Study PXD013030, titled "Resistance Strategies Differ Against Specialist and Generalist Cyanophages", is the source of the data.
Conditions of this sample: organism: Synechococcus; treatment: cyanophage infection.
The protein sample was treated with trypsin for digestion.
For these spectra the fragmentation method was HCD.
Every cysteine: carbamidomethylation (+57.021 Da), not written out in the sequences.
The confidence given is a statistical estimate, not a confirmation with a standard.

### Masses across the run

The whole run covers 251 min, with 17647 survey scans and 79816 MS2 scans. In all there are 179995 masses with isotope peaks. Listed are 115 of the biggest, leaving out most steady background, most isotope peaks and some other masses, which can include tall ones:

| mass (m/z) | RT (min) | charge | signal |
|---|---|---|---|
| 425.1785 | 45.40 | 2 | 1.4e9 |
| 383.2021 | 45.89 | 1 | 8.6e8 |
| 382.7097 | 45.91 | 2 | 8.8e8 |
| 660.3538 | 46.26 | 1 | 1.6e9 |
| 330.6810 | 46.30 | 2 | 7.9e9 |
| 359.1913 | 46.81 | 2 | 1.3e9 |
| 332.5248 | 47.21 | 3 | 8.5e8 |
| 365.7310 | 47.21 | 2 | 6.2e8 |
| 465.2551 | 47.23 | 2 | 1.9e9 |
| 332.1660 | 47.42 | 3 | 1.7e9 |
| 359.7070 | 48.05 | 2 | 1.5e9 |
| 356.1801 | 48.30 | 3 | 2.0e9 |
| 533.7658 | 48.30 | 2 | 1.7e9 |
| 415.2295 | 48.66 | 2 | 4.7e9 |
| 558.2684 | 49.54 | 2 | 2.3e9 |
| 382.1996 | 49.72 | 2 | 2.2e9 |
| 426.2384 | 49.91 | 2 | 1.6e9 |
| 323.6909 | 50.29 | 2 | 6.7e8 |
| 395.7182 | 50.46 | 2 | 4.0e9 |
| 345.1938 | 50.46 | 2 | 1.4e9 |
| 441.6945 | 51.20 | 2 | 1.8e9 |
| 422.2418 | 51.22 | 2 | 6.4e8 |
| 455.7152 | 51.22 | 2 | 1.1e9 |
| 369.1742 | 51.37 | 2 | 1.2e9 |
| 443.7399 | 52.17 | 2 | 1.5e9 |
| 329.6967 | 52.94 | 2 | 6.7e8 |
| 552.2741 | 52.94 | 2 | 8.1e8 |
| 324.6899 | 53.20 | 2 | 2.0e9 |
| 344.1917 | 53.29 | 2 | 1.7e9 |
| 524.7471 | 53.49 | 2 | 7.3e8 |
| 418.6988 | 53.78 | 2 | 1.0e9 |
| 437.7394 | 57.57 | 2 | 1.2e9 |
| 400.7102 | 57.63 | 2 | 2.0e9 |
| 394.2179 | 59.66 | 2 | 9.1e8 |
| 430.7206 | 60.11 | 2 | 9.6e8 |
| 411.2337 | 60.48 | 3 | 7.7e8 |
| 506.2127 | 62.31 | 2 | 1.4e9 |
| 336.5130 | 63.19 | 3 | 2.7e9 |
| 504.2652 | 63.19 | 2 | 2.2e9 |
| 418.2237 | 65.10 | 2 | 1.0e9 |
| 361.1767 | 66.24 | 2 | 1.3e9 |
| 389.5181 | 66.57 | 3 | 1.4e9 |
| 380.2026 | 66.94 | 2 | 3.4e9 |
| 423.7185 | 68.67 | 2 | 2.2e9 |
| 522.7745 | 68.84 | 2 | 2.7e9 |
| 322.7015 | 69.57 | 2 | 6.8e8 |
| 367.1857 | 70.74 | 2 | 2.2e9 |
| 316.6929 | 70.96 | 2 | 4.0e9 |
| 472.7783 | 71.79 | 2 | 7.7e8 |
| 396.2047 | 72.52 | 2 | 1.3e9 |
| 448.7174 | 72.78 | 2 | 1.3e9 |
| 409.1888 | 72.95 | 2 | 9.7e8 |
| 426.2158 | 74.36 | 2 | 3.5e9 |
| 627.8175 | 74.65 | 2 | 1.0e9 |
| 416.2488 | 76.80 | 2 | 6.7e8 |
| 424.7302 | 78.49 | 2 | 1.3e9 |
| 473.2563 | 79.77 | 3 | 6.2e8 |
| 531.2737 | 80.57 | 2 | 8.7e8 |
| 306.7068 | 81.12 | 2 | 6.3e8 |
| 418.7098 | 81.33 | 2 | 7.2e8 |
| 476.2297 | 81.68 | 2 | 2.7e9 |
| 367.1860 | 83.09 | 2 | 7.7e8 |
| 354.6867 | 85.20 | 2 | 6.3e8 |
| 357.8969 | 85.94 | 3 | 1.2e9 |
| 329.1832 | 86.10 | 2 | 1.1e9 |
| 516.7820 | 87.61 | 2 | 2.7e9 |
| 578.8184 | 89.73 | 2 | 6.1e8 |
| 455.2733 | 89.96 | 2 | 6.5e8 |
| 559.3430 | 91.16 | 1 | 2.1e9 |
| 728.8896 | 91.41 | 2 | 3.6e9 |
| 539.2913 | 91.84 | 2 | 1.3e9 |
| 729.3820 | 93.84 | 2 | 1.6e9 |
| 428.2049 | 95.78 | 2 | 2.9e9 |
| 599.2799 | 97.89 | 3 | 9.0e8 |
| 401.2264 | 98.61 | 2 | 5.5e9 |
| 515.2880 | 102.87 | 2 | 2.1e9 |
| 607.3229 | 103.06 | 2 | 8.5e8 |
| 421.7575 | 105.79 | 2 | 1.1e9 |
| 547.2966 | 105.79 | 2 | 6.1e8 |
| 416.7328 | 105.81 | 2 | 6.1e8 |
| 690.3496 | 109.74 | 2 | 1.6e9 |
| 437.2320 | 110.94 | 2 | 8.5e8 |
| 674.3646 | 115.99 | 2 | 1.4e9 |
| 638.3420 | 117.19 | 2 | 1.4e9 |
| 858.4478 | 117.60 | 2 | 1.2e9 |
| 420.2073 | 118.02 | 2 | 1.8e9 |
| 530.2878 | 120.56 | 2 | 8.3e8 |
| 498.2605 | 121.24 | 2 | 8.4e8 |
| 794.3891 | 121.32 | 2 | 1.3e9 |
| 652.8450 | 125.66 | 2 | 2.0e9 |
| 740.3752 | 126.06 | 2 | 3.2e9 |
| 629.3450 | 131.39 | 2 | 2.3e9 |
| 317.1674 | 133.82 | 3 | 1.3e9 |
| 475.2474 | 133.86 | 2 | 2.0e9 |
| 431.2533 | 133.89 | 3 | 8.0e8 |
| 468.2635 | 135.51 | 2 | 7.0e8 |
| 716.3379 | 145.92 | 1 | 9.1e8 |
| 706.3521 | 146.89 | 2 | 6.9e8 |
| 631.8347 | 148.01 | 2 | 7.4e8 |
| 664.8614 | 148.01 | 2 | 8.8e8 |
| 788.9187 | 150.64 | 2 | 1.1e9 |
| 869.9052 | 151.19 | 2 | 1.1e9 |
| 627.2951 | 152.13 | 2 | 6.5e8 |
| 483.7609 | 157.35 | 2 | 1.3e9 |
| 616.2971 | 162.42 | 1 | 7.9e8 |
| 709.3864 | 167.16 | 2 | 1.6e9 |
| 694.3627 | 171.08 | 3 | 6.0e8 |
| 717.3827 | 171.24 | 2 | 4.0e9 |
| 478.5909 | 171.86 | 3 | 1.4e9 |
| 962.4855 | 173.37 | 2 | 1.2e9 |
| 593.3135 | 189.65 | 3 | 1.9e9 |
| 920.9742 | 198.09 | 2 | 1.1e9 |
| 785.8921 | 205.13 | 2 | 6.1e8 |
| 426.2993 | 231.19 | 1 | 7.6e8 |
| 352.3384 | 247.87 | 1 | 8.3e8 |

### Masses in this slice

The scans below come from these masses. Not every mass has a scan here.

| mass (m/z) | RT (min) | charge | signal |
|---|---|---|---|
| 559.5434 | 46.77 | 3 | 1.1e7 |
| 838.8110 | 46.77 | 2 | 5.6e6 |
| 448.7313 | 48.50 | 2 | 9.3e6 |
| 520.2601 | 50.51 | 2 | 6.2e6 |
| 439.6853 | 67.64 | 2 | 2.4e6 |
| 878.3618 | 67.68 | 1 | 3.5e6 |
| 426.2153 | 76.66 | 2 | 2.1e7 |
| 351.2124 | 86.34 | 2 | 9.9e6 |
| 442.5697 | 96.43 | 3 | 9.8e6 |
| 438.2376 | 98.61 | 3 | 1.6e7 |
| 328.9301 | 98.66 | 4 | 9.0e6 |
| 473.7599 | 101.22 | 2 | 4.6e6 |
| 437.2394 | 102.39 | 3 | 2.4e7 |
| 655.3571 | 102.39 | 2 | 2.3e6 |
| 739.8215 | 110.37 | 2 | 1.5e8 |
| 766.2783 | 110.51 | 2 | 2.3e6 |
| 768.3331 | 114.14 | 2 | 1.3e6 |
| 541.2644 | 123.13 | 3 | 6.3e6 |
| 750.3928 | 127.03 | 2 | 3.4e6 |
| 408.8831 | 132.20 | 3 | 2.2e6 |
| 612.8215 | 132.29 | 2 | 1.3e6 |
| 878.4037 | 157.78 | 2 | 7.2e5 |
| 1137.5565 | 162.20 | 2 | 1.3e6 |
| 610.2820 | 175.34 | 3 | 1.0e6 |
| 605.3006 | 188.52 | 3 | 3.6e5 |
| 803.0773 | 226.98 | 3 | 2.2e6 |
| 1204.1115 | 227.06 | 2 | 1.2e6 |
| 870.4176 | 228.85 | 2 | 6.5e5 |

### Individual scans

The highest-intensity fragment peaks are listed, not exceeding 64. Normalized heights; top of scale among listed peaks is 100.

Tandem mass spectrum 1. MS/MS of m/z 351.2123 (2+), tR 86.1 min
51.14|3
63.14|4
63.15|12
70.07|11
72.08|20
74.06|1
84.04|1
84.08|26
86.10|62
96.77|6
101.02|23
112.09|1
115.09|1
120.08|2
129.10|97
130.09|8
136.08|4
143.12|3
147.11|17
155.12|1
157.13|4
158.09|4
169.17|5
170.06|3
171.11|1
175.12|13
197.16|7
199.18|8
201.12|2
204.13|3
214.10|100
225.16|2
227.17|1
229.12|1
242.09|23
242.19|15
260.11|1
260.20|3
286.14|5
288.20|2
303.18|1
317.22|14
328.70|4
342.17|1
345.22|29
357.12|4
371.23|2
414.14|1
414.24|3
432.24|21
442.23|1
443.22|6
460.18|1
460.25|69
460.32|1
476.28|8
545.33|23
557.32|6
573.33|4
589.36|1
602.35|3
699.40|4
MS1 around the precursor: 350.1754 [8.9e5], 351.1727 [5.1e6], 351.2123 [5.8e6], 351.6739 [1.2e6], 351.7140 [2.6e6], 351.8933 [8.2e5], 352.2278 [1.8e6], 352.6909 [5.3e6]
Interpreted peaks:
m/z 147.11: y1 +K
m/z 260.20: y2 +L
m/z 545.33: y5 +TPS
m/z 602.35: y6 +G
m/z 130.09: y1-NH3
m/z 242.19: y2-H2O
m/z 129.10: a2
m/z 286.14: int. TPS
m/z 70.07: Imm-P
m/z 72.08: Imm-V
m/z 74.06: Imm-T
m/z 84.08: Imm-K-NH3
m/z 86.10: Imm-L/I
Possible identities:
  VGTPSLK (60%)

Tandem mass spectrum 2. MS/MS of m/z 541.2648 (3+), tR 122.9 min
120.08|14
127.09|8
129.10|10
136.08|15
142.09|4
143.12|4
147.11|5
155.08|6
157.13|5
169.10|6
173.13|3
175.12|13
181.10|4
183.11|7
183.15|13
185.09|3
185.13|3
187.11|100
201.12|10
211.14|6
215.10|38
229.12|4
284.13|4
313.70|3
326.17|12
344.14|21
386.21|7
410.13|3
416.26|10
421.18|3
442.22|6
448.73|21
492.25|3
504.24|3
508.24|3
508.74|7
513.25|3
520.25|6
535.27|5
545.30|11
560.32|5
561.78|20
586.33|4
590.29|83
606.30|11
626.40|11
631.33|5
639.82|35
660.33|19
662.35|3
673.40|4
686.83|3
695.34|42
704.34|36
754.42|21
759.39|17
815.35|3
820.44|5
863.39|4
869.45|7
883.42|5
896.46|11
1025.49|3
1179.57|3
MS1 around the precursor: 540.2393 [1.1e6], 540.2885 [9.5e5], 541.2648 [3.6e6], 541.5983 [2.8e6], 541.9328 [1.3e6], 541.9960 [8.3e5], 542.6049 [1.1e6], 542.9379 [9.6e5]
Interpreted peaks:
m/z 175.12: y1 +R
m/z 416.26: y4 +GLA
m/z 545.30: y5 +E
m/z 660.33: y6 +D
m/z 759.39: y7 +V
m/z 896.46: y8 +H
m/z 448.73: y8 2+
m/z 1025.49: y9 +E
m/z 513.25: y9 2+
m/z 561.78: y10 2+ +P
m/z 1179.57: y11 +G
m/z 590.29: y11 2+
m/z 639.82: y12 2+ +V
m/z 704.34: y13 2+ +E
m/z 215.10: b2 +DV
m/z 344.14: b3 +E
m/z 863.39: b8
m/z 504.24: y9-H2O 2+
m/z 695.34: y13-H2O 2+
m/z 187.11: a2
m/z 127.09: int. GP-CO
m/z 155.08: int. GP
m/z 157.13: int. LA-CO
m/z 185.13: int. LA
m/z 201.12: int. VE-CO
m/z 229.12: int. VE
m/z 421.18: int. GPEH
Possible identities:
  DVEVGPEHVDEGLAR (99%)

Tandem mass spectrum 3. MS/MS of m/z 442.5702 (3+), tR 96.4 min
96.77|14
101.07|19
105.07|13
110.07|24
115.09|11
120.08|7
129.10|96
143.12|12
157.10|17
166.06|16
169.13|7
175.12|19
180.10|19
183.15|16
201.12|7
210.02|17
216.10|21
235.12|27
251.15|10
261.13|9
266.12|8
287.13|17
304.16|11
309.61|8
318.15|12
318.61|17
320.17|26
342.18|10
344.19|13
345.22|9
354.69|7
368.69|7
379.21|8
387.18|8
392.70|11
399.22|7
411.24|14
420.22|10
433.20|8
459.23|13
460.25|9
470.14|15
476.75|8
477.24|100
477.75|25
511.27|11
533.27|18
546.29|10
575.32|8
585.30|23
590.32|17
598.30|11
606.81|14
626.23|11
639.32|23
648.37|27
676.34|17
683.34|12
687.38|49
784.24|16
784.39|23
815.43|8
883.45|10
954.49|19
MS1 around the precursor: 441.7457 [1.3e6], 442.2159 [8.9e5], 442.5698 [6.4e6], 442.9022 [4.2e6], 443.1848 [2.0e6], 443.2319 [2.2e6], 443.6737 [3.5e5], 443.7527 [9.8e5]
Interpreted peaks:
m/z 175.12: y1 +R
m/z 420.22: y4 +GTS
m/z 477.24: y5 +G
m/z 590.32: y6 +L
m/z 687.38: y7 +P
m/z 344.19: y7 2+
m/z 815.43: y8 +Q
m/z 476.75: y9 2+ +H
m/z 606.81: y11 2+ +M[+15.9949]I
m/z 261.13: b2 +IM[+15.9949]
m/z 511.27: b4 +IH
m/z 639.32: b5 +Q
m/z 320.17: b5 2+
m/z 368.69: b6 2+ +P
m/z 459.23: y5-H2O
m/z 399.22: y8-H2O 2+
m/z 598.30: y11-NH3 2+
m/z 216.10: int. GGT
m/z 379.21: int. IHQ
m/z 101.07: Imm-Q
m/z 110.07: Imm-H
Possible identities:
  IM[+15.9949]IHQPLGGTSR (99%)
Another precursor seems to contribute: GVSQAVTHIEER (3+, m/z 442.56): b2 157.10, y2 304.16, y3 433.20, y4 546.29, y5 683.34, y6 784.39, y8 954.49

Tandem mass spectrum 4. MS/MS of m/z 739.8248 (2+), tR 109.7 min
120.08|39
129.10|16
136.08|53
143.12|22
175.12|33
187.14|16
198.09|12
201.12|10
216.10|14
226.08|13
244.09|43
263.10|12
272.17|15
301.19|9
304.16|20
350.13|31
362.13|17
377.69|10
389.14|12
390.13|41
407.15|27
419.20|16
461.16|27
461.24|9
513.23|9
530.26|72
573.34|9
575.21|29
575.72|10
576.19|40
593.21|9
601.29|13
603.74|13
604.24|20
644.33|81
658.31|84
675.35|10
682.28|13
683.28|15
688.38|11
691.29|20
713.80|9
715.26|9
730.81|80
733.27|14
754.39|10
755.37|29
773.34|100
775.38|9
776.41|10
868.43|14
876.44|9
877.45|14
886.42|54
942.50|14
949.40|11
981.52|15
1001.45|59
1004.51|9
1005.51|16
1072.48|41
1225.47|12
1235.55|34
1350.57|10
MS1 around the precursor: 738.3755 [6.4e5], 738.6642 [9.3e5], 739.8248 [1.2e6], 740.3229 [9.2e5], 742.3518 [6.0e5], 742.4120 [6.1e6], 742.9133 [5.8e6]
Interpreted peaks:
m/z 175.12: y1 +R
m/z 304.16: y2 +E
m/z 530.26: y4 +PE
m/z 601.29: y5 +A
m/z 658.31: y6 +G
m/z 773.34: y7 +D
m/z 886.42: y8 +I
m/z 1001.45: y9 +D
m/z 1072.48: y10 +A
m/z 1235.55: y11 +Y
m/z 1350.57: y12 +D
m/z 244.09: b2 +QD
m/z 407.15: b3 +Y
m/z 593.21: b5 +AD
m/z 513.23: y4-NH3
m/z 226.08: b2-H2O
m/z 389.14: b3-H2O
m/z 390.13: b3-NH3
m/z 461.16: b4-NH3
m/z 575.21: b5-H2O
m/z 576.19: b5-NH3
m/z 216.10: a2
m/z 730.81: precursor-H2O 2+
m/z 350.13: int. DYA
m/z 136.08: Imm-Y
Possible identities:
  QDYADIDGAPEER (99%)

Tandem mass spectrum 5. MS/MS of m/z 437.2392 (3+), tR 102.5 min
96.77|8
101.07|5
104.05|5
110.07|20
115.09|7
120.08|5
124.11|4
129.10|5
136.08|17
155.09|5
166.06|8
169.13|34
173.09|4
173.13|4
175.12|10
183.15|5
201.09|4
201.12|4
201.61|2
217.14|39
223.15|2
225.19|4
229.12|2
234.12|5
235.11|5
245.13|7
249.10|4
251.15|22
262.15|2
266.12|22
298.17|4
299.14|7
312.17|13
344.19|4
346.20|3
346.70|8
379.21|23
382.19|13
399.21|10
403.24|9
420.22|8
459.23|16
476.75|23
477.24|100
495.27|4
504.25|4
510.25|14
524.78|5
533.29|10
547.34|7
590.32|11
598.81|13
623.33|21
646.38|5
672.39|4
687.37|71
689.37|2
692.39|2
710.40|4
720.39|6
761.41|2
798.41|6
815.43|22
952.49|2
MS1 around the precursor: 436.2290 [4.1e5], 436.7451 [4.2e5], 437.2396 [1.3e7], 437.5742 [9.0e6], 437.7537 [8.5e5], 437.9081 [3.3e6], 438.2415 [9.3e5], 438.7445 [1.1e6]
Against scan 3, this peptide measures about 15.99 Da lighter. Recurring here: scan 3's y1, y4, y5, y6, y7, y7 2+, y8 and y9 2+. Shifted by that mass, divided by the ion's charge: that scan's b2 to 245.13, b4 to 495.27, b5 to 623.33, b5 2+ to 312.17, y11 2+ to 598.81.
Interpreted peaks:
m/z 175.12: y1 +R
m/z 262.15: y2 +S
m/z 420.22: y4 +GT
m/z 477.24: y5 +G
m/z 590.32: y6 +L
m/z 687.37: y7 +P
m/z 344.19: y7 2+
m/z 815.43: y8 +Q
m/z 952.49: y9 +H
m/z 476.75: y9 2+
m/z 533.29: y10 2+ +I
m/z 598.81: y11 2+ +M
m/z 245.13: b2 +IM
m/z 495.27: b4 +IH
m/z 623.33: b5 +Q
m/z 312.17: b5 2+
m/z 720.39: b6 +P
m/z 524.78: b10 2+
m/z 201.61: y4-H2O 2+
m/z 459.23: y5-H2O
m/z 798.41: y8-NH3
m/z 399.21: y8-H2O 2+
m/z 217.14: a2
m/z 692.39: a6
m/z 223.15: int. IH-CO
m/z 251.15: int. IH
m/z 266.12: int. HQ
m/z 379.21: int. IHQ
m/z 382.19: int. MIH
m/z 510.25: int. MIHQ
m/z 101.07: Imm-Q
m/z 104.05: Imm-M
m/z 110.07: Imm-H
Possible identities:
  IMIHQPLGGTSR (99%)

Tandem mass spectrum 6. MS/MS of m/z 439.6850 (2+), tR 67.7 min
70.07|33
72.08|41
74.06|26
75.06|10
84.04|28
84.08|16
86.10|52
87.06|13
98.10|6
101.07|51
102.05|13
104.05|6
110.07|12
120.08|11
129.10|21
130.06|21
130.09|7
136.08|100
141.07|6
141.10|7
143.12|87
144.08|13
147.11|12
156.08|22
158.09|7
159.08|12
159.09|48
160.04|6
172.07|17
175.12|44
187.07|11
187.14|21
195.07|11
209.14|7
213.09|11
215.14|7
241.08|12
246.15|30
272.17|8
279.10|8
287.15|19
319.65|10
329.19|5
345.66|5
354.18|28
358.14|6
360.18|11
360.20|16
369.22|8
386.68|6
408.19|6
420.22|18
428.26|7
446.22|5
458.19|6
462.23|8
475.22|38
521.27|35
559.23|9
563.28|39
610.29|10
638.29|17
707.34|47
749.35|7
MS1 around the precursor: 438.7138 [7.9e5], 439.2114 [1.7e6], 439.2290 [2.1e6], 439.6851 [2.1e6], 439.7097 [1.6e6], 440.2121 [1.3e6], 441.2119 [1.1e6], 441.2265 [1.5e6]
Interpreted peaks:
m/z 175.12: y1 +R
m/z 246.15: y2 +A
m/z 360.20: y3 +N
m/z 475.22: y4 +D
m/z 638.29: y5 +Y
m/z 319.65: y5 2+
m/z 241.08: b2 +[-17.0265]-QE
m/z 158.09: y1-NH3
m/z 84.04: a1
m/z 213.09: a2
m/z 87.06: Imm-N
m/z 101.07: Imm-Q
m/z 102.05: Imm-E
m/z 136.08: Imm-Y
Possible identities:
  [-17.0265]-QEYDNAR (99%)

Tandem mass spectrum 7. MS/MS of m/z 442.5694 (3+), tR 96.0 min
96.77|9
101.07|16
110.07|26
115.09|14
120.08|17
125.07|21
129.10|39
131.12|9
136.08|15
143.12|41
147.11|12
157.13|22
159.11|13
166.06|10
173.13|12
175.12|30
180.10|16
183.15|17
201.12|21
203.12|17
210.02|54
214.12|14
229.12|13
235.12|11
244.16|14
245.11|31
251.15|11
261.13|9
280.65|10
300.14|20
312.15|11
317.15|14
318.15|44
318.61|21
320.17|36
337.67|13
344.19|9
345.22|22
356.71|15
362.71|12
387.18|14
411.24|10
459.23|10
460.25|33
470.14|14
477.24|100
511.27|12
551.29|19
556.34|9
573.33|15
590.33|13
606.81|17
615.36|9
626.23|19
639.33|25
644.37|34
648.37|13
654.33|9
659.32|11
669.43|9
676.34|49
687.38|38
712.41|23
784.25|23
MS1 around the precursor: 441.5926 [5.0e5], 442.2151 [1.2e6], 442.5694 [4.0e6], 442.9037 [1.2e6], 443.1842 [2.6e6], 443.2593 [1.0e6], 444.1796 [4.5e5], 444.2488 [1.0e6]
The same precursor as scan 3 and at about the same time. Recurring here: scan 3's b5, b5 2+, y1, y5, y6, y7, y7 2+ and y11 2+.
Interpreted peaks:
m/z 175.12: y1 +R
m/z 477.24: y5
m/z 590.33: y6 +L
m/z 687.38: y7 +P
m/z 344.19: y7 2+
m/z 606.81: y11 2+
m/z 261.13: b2 +IM[+15.9949]
m/z 511.27: b4 +IH
m/z 639.33: b5 +Q
m/z 320.17: b5 2+
m/z 459.23: y5-H2O
m/z 101.07: Imm-Q
m/z 110.07: Imm-H
Possible identities:
  IM[+15.9949]IHQPLGGTSR (99%)

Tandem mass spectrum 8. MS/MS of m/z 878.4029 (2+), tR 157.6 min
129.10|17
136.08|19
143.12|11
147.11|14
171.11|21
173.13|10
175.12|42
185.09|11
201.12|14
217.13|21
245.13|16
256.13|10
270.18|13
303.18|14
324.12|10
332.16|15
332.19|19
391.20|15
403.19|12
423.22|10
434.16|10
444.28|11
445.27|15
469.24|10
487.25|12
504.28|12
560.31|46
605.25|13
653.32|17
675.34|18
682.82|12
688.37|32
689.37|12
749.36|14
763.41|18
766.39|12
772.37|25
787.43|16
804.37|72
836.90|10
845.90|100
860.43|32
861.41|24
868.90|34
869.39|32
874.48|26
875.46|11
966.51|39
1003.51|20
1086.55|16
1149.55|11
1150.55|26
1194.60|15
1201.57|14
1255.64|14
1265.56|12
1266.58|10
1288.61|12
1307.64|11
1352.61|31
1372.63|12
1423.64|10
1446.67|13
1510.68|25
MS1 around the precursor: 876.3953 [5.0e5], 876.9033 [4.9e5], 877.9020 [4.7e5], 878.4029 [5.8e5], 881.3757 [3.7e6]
Interpreted peaks: no ion series assigned
Possible identities: none found
Some peaks fit a peptide that may have been co-isolated: FPSASDM[+15.9949]ESVQGSIQR (2+, m/z 877.91): y1 175.12, b2 245.13, y2 303.18, b3 332.16, y5 560.31, b6 605.25, y6 688.37, y8 874.48, y10 1150.55, y12 1352.61, y13 1423.64, y14 1510.68

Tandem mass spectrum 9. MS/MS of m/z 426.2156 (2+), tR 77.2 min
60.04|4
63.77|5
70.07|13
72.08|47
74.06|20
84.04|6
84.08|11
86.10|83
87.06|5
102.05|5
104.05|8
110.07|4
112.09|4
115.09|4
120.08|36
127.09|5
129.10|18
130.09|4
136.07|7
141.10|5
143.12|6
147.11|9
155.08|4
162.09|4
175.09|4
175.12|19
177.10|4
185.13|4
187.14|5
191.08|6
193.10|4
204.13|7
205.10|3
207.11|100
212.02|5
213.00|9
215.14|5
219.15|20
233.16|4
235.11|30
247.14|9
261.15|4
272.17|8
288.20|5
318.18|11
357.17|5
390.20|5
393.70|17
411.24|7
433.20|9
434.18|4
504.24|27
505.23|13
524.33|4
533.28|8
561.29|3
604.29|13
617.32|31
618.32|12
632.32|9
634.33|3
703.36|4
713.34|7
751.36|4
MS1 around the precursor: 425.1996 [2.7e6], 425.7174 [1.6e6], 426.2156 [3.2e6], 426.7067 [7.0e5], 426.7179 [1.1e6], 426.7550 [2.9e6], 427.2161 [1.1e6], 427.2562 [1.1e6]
Interpreted peaks:
m/z 147.11: y1 +K
m/z 261.15: y2 +N
m/z 318.18: y3 +G
m/z 433.20: y4 +D
m/z 504.24: y5 +A
m/z 617.32: y6 +I
m/z 235.11: b2 +SF
m/z 129.10: y1-H2O
m/z 130.09: y1-NH3
m/z 60.04: a1
m/z 207.11: a2
m/z 185.13: int. IA
m/z 357.17: int. IADG
m/z 84.08: Imm-K-NH3
m/z 86.10: Imm-L/I
m/z 87.06: Imm-N
m/z 120.08: Imm-F
Possible identities:
  SFIADGNK (99%)

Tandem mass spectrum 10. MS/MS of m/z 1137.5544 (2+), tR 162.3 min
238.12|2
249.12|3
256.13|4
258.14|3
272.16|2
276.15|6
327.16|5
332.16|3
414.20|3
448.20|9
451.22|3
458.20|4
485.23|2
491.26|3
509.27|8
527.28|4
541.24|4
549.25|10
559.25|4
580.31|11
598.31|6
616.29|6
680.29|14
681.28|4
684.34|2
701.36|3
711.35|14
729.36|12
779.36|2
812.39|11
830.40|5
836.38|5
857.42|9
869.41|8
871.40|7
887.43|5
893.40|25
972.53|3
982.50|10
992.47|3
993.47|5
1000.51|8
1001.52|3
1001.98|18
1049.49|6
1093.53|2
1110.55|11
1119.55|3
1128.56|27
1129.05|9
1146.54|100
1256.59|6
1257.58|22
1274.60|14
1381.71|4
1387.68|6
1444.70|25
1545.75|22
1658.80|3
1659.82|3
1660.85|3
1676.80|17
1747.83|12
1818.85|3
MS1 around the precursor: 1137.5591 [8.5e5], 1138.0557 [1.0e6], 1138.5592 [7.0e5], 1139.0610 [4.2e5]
Interpreted peaks:
m/z 276.15: y2 +EK
m/z 448.20: y4 +GD
m/z 549.25: y5 +T
m/z 680.29: y6 +M
m/z 779.36: y7 +V
m/z 836.38: y8 +G
m/z 893.40: y9 +G
m/z 992.47: y10 +V
m/z 1049.49: y11 +G
m/z 1146.54: y12 +P
m/z 1274.60: y13 +Q
m/z 1387.68: y14 +I
m/z 1444.70: y15 +G
m/z 1545.75: y16 +T
m/z 1676.80: y17 +M
m/z 1747.83: y18 +A
m/z 1818.85: y19 +A
m/z 1001.98: y21 2+ +PS
m/z 272.16: b3 +LGT
m/z 527.28: b6 +PSA
m/z 729.36: b8 +AM
m/z 830.40: b9 +T
m/z 887.43: b10 +G
m/z 1000.51: b11 +I
m/z 1128.56: b12 +Q
m/z 1381.71: b15 +PGV
m/z 258.14: y2-H2O
m/z 1256.59: y13-H2O
m/z 1257.58: y13-NH3
m/z 993.47: y21-NH3 2+
m/z 509.27: b6-H2O
m/z 580.31: b7-H2O
m/z 711.35: b8-H2O
m/z 812.39: b9-H2O
m/z 869.41: b10-H2O
m/z 982.50: b11-H2O
m/z 1110.55: b12-H2O
m/z 1129.05: precursor-NH3 2+
m/z 238.12: int. GTP-H2O
m/z 256.13: int. GTP
m/z 327.16: int. PSAA
m/z 458.20: int. PSAAM
m/z 559.25: int. PSAAMT
Possible identities:
  LGTPSAAMTGIQPGVGGVMTGDEK (99%)

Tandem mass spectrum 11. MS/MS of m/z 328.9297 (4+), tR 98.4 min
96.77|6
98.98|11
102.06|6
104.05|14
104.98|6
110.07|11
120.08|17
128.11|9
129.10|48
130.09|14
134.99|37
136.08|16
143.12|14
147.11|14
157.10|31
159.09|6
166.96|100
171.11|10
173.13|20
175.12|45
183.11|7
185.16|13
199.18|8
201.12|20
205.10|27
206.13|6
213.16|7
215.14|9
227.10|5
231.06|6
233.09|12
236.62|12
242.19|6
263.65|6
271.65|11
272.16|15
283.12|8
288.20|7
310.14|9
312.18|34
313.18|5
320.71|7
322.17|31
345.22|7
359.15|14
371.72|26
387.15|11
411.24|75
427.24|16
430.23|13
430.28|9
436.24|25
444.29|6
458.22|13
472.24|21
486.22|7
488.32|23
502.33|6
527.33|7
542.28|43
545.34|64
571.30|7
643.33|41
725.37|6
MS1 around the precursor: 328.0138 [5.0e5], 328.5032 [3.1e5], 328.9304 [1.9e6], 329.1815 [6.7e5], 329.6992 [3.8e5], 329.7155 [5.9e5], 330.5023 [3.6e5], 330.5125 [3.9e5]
Interpreted peaks:
m/z 175.12: y1 +R
m/z 312.18: y2 +H
m/z 411.24: y3 +V
m/z 206.13: y3 2+
m/z 542.28: y4 +M
m/z 271.65: y4 2+
m/z 643.33: y5 +T
m/z 322.17: y5 2+
m/z 242.19: b2 +IK
m/z 472.24: b4 +DD
m/z 236.62: b4 2+
m/z 571.30: b5 +V
m/z 725.37: y6-NH3
m/z 359.15: int. KDD
m/z 458.22: int. KDDV
m/z 104.05: Imm-M
m/z 110.07: Imm-H
Possible identities:
  IKDDVVTMVHR (99%)

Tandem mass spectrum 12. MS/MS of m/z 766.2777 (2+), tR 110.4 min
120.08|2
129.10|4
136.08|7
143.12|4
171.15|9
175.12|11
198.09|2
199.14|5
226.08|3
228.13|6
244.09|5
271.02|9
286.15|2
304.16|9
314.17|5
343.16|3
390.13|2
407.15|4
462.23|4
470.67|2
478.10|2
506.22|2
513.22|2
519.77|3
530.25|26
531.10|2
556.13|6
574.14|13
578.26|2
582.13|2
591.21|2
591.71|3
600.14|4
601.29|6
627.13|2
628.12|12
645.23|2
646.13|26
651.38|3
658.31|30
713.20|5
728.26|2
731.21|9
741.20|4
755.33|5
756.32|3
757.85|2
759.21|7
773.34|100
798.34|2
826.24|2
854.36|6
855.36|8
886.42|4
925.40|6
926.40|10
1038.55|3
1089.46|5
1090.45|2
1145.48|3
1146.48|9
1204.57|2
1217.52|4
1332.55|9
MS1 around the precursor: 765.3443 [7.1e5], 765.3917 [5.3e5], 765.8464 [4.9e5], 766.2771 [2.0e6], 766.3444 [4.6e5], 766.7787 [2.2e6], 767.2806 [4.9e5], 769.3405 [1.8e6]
Relative to scan 4, this peptide measures about 52.91 Da heavier. Recurring here: that scan's b3, y1, y2, y4, y5, y6, y7 and y8. Shifted by that mass: that scan's b5 to 646.13.
Interpreted peaks:
m/z 175.12: y1 +R
m/z 304.16: y2 +E
m/z 530.25: y4 +PE
m/z 601.29: y5 +A
m/z 658.31: y6 +G
m/z 773.34: y7 +D
m/z 886.42: y8 +I
m/z 244.09: b2 +QD
m/z 407.15: b3 +Y
m/z 646.13: b5 +AD[+52.9115]
m/z 759.21: b6 +I
m/z 286.15: y2-H2O
m/z 513.22: y4-NH3
m/z 755.33: y7-H2O
m/z 756.32: y7-NH3
m/z 226.08: b2-H2O
m/z 390.13: b3-NH3
m/z 628.12: b5-H2O
m/z 741.20: b6-H2O
m/z 731.21: a6
m/z 136.08: Imm-Y
Possible identities:
  QDYADIDGAPEER plus an iron(III) ion in place of three protons (+52.911 Da), site not determined (90%)

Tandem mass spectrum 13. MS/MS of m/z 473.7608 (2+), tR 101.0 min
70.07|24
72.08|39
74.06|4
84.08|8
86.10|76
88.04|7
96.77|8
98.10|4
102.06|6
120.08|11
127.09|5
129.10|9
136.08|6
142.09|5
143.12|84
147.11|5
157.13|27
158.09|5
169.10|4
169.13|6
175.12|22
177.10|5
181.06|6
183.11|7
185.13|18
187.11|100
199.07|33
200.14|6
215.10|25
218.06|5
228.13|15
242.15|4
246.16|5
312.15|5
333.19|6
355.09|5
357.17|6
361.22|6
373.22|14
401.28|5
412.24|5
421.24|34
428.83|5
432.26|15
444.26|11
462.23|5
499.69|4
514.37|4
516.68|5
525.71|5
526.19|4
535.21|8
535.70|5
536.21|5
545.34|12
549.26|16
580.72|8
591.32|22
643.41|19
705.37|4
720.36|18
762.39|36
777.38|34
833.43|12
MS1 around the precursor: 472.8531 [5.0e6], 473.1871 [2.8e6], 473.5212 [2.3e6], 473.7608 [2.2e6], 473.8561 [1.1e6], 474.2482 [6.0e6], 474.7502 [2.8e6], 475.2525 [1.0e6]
Interpreted peaks:
m/z 175.12: y1 +R
m/z 361.22: y3 +SV
m/z 432.26: y4 +A
m/z 545.34: y5 +L
m/z 705.37: y6 +C
m/z 762.39: y7 +G
m/z 833.43: y8 +A
m/z 185.13: b2 +LA
m/z 242.15: b3 +G
m/z 158.09: y1-NH3
m/z 157.13: a2
m/z 72.08: Imm-V
m/z 86.10: Imm-L/I
Possible identities:
  LAGCLASVR (99%)

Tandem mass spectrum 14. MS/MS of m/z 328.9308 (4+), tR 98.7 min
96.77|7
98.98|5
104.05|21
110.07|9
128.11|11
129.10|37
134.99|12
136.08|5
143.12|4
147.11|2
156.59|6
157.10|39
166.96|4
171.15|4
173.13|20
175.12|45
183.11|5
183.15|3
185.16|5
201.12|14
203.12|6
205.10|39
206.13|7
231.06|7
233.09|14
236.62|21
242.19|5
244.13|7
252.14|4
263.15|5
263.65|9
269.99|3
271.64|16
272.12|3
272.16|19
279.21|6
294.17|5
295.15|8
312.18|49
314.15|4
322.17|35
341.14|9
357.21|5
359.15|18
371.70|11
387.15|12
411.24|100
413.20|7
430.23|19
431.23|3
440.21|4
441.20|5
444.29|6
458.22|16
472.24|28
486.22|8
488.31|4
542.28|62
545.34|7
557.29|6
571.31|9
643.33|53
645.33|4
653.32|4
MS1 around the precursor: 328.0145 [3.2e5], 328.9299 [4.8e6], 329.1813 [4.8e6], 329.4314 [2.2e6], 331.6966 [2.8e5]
The same precursor as scan 11 and at about the same time. The peaks in common include that scan's y1, y2, y3, y3 2+, y4, y4 2+, y5 and y5 2+.
Interpreted peaks:
m/z 175.12: y1 +R
m/z 312.18: y2 +H
m/z 156.59: y2 2+
m/z 411.24: y3 +V
m/z 206.13: y3 2+
m/z 542.28: y4 +M
m/z 271.64: y4 2+
m/z 643.33: y5 +T
m/z 322.17: y5 2+
m/z 371.70: y6 2+ +V
m/z 242.19: b2 +IK
m/z 357.21: b3 +D
m/z 472.24: b4 +D
m/z 236.62: b4 2+
m/z 571.31: b5 +V
m/z 294.17: y2-H2O
m/z 295.15: y2-NH3
m/z 173.13: int. VT-CO
m/z 183.11: int. VT-H2O
m/z 201.12: int. VT
m/z 205.10: int. TM-CO
m/z 231.06: int. DD
m/z 233.09: int. TM
m/z 244.13: int. KD
m/z 359.15: int. KDD
m/z 458.22: int. KDDV
m/z 104.05: Imm-M
m/z 110.07: Imm-H
Possible identities:
  IKDDVVTMVHR (99%)

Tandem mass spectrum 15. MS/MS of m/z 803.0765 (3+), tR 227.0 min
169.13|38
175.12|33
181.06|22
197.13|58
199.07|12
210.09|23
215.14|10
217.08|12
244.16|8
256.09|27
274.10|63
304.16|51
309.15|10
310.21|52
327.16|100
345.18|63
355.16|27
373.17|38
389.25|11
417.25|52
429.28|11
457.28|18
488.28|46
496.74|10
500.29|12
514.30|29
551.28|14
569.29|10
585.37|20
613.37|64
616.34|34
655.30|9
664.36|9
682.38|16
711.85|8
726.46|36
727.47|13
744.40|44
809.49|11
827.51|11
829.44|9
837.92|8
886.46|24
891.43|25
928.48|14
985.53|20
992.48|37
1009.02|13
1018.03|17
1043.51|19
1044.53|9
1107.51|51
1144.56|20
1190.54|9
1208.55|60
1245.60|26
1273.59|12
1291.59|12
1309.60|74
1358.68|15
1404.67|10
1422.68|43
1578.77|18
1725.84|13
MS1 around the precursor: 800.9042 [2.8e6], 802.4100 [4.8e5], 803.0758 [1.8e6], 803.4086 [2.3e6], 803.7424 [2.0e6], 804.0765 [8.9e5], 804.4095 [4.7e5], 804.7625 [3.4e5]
Interpreted peaks:
m/z 175.12: y1 +R
m/z 304.16: y2 +E
m/z 417.25: y3 +L
m/z 488.28: y4 +A
m/z 616.34: y5 +Q
m/z 744.40: y6 +Q
m/z 891.43: y7 +M[+15.9949]
m/z 992.48: y8 +T
m/z 496.74: y8 2+
m/z 1107.51: y9 +D
m/z 1208.55: y10 +T
m/z 1309.60: y11 +T
m/z 655.30: y11 2+
m/z 1422.68: y12 +L
m/z 711.85: y12 2+
m/z 1578.77: y14 +GV
m/z 1725.84: y15 +F
m/z 1018.03: y18 2+ +PVI
m/z 217.08: b2 +ES
m/z 274.10: b3 +G
m/z 373.17: b4 +V
m/z 569.29: b6 +PV
m/z 682.38: b7 +I
m/z 829.44: b8 +F
m/z 886.46: b9 +G
m/z 985.53: b10 +V
m/z 928.48: y8-CH4SO
m/z 1043.51: y9-CH4SO
m/z 1144.56: y10-CH4SO
m/z 1190.54: y10-H2O
m/z 1245.60: y11-CH4SO
m/z 1291.59: y11-H2O
m/z 1358.68: y12-CH4SO
m/z 1404.67: y12-H2O
m/z 1009.02: y18-H2O 2+
m/z 199.07: b2-H2O
m/z 256.09: b3-H2O
m/z 355.16: b4-H2O
m/z 551.28: b6-H2O
m/z 664.36: b7-H2O
m/z 345.18: a4
m/z 169.13: int. VP-CO
m/z 197.13: int. VP
m/z 215.14: int. LT
m/z 310.21: int. PVI
m/z 457.28: int. PVIF
m/z 514.30: int. PVIFG
m/z 613.37: int. PVIFGV
Possible identities:
  ESGVPVIFGVLTTDTM[+15.9949]QQALER (99%)

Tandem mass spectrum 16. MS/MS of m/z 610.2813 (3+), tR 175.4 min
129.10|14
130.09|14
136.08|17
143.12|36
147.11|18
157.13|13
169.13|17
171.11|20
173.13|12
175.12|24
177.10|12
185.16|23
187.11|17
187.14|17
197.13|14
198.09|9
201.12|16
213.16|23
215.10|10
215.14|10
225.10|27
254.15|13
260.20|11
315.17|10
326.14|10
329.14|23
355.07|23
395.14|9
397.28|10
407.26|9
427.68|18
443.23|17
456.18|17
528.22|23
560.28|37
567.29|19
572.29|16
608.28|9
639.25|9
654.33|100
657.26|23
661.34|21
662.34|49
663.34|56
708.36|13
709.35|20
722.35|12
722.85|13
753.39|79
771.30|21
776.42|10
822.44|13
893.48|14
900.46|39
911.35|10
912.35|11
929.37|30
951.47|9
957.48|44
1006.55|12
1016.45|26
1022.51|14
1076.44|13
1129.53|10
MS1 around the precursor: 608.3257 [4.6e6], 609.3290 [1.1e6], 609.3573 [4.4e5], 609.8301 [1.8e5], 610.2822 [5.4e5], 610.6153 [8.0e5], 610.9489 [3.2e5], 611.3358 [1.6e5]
Interpreted peaks:
m/z 147.11: y1 +K
m/z 260.20: y2 +L
m/z 407.26: y3 +F
m/z 567.29: y4 +C
m/z 654.33: y5 +S
m/z 753.39: y6 +V
m/z 900.46: y7 +F
m/z 957.48: y8 +G
m/z 225.10: b2 +SH
m/z 326.14: b3 +T
m/z 528.22: b5 +MA
m/z 657.26: b6 +E
m/z 771.30: b7 +N
m/z 929.37: b9 +TG
m/z 1076.44: b10 +F
m/z 129.10: y1-H2O
m/z 130.09: y1-NH3
m/z 639.25: b6-H2O
m/z 427.68: b8-H2O 2+
m/z 912.35: b9-NH3
m/z 456.18: b9-H2O 2+
m/z 187.11: int. VS
m/z 395.14: int. SCF
Possible identities:
  SHTMAENTGFVSCFLK (99%)

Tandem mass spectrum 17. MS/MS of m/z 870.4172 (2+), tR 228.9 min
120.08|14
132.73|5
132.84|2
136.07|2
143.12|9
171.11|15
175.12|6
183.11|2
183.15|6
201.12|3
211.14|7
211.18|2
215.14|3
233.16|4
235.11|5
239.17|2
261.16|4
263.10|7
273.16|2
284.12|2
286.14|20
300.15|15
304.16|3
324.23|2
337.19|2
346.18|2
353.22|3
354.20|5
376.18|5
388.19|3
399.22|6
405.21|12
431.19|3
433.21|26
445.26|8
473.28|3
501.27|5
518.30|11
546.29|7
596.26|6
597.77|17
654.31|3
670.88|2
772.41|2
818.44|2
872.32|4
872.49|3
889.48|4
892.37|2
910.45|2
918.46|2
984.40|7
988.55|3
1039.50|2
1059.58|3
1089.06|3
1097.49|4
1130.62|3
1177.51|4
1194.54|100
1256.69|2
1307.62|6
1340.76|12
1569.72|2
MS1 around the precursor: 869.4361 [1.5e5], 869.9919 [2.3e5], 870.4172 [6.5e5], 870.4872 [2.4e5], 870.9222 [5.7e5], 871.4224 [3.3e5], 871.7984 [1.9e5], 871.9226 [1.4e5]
Interpreted peaks:
m/z 175.12: y1 +R
m/z 304.16: y2 +E
m/z 596.26: y4 +YE
m/z 984.40: y7 +ICD
m/z 1097.49: y8 +L
m/z 1194.54: y9 +P
m/z 597.77: y9 2+
m/z 654.31: y10 2+ +L
m/z 1569.72: y12 +DF
m/z 171.11: b2 +GI
m/z 286.14: b3 +D
m/z 433.21: b4 +F
m/z 546.29: b5 +L
m/z 1307.62: b11
m/z 1177.51: y9-NH3
m/z 143.12: a2
m/z 405.21: a4
m/z 518.30: a5
m/z 183.15: int. LP-CO
m/z 211.14: int. LP
m/z 233.16: int. FL-CO
m/z 235.11: int. DF-CO
m/z 261.16: int. FL
m/z 263.10: int. DF
m/z 324.23: int. LPL
m/z 376.18: int. IDF
m/z 120.08: Imm-F
m/z 136.07: Imm-Y
Possible identities:
  GIDFLPLICDYEER (99%)

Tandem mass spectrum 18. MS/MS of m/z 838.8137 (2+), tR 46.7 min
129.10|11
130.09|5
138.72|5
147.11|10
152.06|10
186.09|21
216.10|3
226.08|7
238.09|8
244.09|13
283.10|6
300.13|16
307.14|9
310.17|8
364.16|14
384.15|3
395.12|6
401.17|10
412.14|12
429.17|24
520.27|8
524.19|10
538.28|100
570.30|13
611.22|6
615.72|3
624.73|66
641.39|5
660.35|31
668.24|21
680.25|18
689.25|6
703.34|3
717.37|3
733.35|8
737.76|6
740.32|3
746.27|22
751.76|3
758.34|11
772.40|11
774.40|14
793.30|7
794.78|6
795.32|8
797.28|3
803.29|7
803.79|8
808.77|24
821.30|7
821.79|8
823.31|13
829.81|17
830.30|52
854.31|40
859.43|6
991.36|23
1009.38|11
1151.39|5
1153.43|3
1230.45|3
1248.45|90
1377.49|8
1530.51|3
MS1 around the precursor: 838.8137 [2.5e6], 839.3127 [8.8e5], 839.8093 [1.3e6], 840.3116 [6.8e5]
Interpreted peaks:
m/z 147.11: y1 +K
m/z 307.14: y2 +C
m/z 364.16: y3 +G
m/z 524.19: y4 +C
m/z 611.22: y5 +S
m/z 668.24: y6 +G
m/z 797.28: y7 +E
m/z 854.31: y8 +G
m/z 991.36: y9 +H
m/z 1151.39: y10 +C
m/z 1248.45: y11 +P
m/z 624.73: y11 2+
m/z 1377.49: y12 +E
m/z 689.25: y12 2+
m/z 746.27: y13 2+ +N
m/z 803.29: y14 2+ +N
m/z 186.09: b2 +AN
m/z 300.13: b3 +N
m/z 429.17: b4 +E
m/z 823.31: b7 +PCH
m/z 1009.38: b9 +GE
m/z 1153.43: b11 +GS
m/z 1530.51: b14 +CGC
m/z 129.10: y1-H2O
m/z 130.09: y1-NH3
m/z 1230.45: y11-H2O
m/z 615.72: y11-H2O 2+
m/z 680.25: y12-H2O 2+
m/z 737.76: y13-NH3 2+
m/z 794.78: y14-NH3 2+
m/z 283.10: b3-NH3
m/z 412.14: b4-NH3
m/z 401.17: a4
m/z 829.81: precursor-H2O 2+
m/z 830.30: precursor-NH3 2+
m/z 216.10: int. NE-CO
m/z 226.08: int. NE-H2O
m/z 244.09: int. NE
m/z 803.79: y14 2+ 13C
Possible identities:
  ANNEPCHGEGSCGCK (99%)

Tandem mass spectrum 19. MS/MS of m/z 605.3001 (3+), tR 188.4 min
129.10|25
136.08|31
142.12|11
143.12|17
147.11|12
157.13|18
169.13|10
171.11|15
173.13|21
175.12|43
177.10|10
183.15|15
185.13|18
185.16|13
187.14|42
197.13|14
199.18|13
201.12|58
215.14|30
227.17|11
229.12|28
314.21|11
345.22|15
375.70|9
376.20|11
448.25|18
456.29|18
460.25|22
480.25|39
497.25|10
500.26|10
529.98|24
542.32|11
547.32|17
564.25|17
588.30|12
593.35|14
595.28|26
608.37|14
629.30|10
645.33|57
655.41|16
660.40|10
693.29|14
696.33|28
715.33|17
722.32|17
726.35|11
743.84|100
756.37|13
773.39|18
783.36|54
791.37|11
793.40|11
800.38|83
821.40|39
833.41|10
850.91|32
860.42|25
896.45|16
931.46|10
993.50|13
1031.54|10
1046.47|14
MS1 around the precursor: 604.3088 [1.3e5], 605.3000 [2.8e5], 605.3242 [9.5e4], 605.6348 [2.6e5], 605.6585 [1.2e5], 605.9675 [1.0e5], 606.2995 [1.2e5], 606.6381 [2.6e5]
Interpreted peaks:
m/z 175.12: y1 +R
m/z 480.25: y4 +GTF
m/z 595.28: y5 +D
m/z 696.33: y6 +T
m/z 783.36: y7 +S
m/z 896.45: y8 +L
m/z 993.50: y9 +P
m/z 497.25: y9 2+
m/z 715.33: y13 2+
m/z 743.84: y14 2+ +G
m/z 800.38: y15 2+ +I
m/z 850.91: y16 2+ +T
m/z 215.14: b2 +LT
m/z 722.32: b7
m/z 821.40: b8 +V
m/z 1031.54: b10 +PL
m/z 791.37: y15-H2O 2+
m/z 197.13: b2-H2O
m/z 187.14: a2
m/z 793.40: a8
m/z 143.12: int. IG-CO
m/z 171.11: int. IG
m/z 173.13: int. LS-CO
m/z 201.12: int. LS
m/z 229.12: int. EV
Possible identities:
  LTIGGEEVPLSTDGTFR with a sodium ion in place of a proton (+21.982 Da); the site is not settled (90%)

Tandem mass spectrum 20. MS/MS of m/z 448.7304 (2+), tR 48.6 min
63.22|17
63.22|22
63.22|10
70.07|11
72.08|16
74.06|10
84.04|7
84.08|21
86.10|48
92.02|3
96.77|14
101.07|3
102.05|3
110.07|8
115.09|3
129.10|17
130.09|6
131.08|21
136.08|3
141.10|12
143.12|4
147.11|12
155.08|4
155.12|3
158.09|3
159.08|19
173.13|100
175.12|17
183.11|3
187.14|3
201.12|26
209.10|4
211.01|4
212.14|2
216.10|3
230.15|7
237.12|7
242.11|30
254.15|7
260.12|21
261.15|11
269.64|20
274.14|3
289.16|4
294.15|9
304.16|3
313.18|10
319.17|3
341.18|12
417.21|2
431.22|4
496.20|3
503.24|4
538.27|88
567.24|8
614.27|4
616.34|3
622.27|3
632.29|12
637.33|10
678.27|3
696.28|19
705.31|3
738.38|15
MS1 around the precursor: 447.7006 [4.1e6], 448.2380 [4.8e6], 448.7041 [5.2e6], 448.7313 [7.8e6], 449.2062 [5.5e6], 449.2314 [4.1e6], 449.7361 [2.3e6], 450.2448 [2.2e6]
Interpreted peaks:
m/z 175.12: y1 +R
m/z 304.16: y2 +E
m/z 538.27: y4 +PH
m/z 269.64: y4 2+
m/z 637.33: y5 +V
m/z 319.17: y5 2+
m/z 738.38: y6 +T
m/z 159.08: b2 +SA
m/z 260.12: b3 +T
m/z 158.09: y1-NH3
m/z 242.11: b3-H2O
m/z 341.18: b4-H2O
m/z 131.08: a2
m/z 70.07: Imm-P
m/z 72.08: Imm-V
m/z 74.06: Imm-T
m/z 84.04: Imm-E-H2O
m/z 102.05: Imm-E
m/z 110.07: Imm-H
Possible identities:
  SATVPHER (98%)

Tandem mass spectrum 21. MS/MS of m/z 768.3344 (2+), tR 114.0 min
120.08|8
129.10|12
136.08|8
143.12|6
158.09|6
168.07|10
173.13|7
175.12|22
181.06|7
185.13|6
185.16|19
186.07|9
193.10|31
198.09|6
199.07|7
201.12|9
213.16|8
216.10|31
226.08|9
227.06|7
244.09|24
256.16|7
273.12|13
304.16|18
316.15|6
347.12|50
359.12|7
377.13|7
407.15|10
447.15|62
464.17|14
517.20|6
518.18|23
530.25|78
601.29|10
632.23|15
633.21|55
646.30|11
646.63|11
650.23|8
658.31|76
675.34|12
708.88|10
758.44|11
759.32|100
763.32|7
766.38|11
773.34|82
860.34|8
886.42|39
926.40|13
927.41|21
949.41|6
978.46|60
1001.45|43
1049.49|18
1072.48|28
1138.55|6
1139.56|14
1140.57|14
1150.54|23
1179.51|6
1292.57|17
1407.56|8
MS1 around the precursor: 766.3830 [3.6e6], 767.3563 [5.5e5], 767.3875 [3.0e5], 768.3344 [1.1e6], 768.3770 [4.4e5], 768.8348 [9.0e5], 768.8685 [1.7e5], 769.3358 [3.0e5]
Interpreted peaks: no ion series assigned
Possible identities: not identified

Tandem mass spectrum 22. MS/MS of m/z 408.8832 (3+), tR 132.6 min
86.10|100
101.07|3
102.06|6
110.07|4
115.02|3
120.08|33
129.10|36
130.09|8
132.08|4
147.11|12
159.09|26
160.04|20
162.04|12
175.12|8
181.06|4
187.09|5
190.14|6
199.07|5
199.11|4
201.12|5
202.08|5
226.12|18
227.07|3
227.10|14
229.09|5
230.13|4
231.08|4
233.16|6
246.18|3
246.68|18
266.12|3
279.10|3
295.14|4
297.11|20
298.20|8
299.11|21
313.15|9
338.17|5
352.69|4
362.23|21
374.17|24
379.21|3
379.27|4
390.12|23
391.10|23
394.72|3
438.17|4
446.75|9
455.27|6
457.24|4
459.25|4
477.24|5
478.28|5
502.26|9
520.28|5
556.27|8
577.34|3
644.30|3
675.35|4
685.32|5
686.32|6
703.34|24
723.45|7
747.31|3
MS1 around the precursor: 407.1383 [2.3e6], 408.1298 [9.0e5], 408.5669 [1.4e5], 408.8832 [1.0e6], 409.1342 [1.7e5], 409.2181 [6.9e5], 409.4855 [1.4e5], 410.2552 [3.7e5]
Interpreted peaks:
m/z 147.11: y1 +K
m/z 246.18: y2 +V
m/z 298.20: y5 2+ +HLV
m/z 723.45: y7 +GA
m/z 362.23: y7 2+
m/z 455.27: y8 2+ +W
m/z 129.10: y1-H2O
m/z 130.09: y1-NH3
m/z 446.75: y8-NH3 2+
m/z 227.07: b2-H2O
m/z 102.06: a1
m/z 266.12: int. GAH
m/z 86.10: Imm-L/I
m/z 110.07: Imm-H
m/z 159.09: Imm-W
Possible identities:
  EDAWGAHLVVK (99%)

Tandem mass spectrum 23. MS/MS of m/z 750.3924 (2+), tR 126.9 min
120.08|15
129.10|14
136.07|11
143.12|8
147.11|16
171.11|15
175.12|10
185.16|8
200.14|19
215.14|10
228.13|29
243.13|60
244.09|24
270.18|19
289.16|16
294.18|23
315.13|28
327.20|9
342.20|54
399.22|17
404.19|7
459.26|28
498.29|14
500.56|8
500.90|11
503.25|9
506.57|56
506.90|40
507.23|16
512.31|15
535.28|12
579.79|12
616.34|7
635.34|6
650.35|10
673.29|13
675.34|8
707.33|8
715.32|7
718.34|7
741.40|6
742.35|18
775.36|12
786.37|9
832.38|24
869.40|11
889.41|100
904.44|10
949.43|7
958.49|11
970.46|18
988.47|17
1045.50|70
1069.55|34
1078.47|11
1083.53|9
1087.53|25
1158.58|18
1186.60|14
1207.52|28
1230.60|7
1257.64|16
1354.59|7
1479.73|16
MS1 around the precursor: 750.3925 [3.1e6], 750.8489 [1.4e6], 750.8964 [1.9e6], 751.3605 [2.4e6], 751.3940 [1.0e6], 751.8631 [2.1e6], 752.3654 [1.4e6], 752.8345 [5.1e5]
Interpreted peaks:
m/z 147.11: y1 +K
m/z 869.40: y8
m/z 970.46: y9 +T
m/z 1083.53: y10 +I
m/z 1230.60: y11 +F
m/z 171.11: b2 +AV
m/z 270.18: b3 +V
m/z 129.10: y1-H2O
m/z 143.12: a2
m/z 120.08: Imm-F
Possible identities:
  AVVFITGVDEHGQK (90%)

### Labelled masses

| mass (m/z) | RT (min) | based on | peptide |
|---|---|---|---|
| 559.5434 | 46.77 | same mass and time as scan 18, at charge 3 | ANNEPCHGEGSCGCK |
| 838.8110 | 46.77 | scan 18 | ANNEPCHGEGSCGCK |
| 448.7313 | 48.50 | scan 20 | SATVPHER |
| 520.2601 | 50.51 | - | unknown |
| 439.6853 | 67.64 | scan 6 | [-17.0265]-QEYDNAR |
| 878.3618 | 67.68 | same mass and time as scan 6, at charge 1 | [-17.0265]-QEYDNAR |
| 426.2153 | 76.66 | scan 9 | SFIADGNK |
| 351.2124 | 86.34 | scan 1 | VGTPSLK (uncertain) |
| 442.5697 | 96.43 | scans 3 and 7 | IM[+15.9949]IHQPLGGTSR |
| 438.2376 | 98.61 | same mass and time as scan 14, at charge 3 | IKDDVVTMVHR |
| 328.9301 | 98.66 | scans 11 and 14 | IKDDVVTMVHR |
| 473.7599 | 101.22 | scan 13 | LAGCLASVR |
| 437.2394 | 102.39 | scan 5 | IMIHQPLGGTSR |
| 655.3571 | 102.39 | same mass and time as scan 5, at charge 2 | IMIHQPLGGTSR |
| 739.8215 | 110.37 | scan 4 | QDYADIDGAPEER |
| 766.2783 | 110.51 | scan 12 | QDYADIDGAPEER with an iron(III) ion in place of three protons (+52.911 Da) (unlocalised) |
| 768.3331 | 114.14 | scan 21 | unknown |
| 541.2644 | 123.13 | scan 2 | DVEVGPEHVDEGLAR |
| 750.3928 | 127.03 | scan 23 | AVVFITGVDEHGQK |
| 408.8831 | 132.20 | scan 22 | EDAWGAHLVVK |
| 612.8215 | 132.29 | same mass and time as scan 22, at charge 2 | EDAWGAHLVVK |
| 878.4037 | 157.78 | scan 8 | unknown |
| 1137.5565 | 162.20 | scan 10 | LGTPSAAMTGIQPGVGGVMTGDEK |
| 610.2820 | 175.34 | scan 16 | SHTMAENTGFVSCFLK |
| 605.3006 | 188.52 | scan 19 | LTIGGEEVPLSTDGTFR and a sodium ion in place of a proton (+21.982 Da), position not fixed by the fragments |
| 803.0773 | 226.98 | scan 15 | ESGVPVIFGVLTTDTM[+15.9949]QQALER |
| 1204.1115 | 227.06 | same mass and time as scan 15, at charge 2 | ESGVPVIFGVLTTDTM[+15.9949]QQALER |
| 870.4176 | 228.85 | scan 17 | GIDFLPLICDYEER |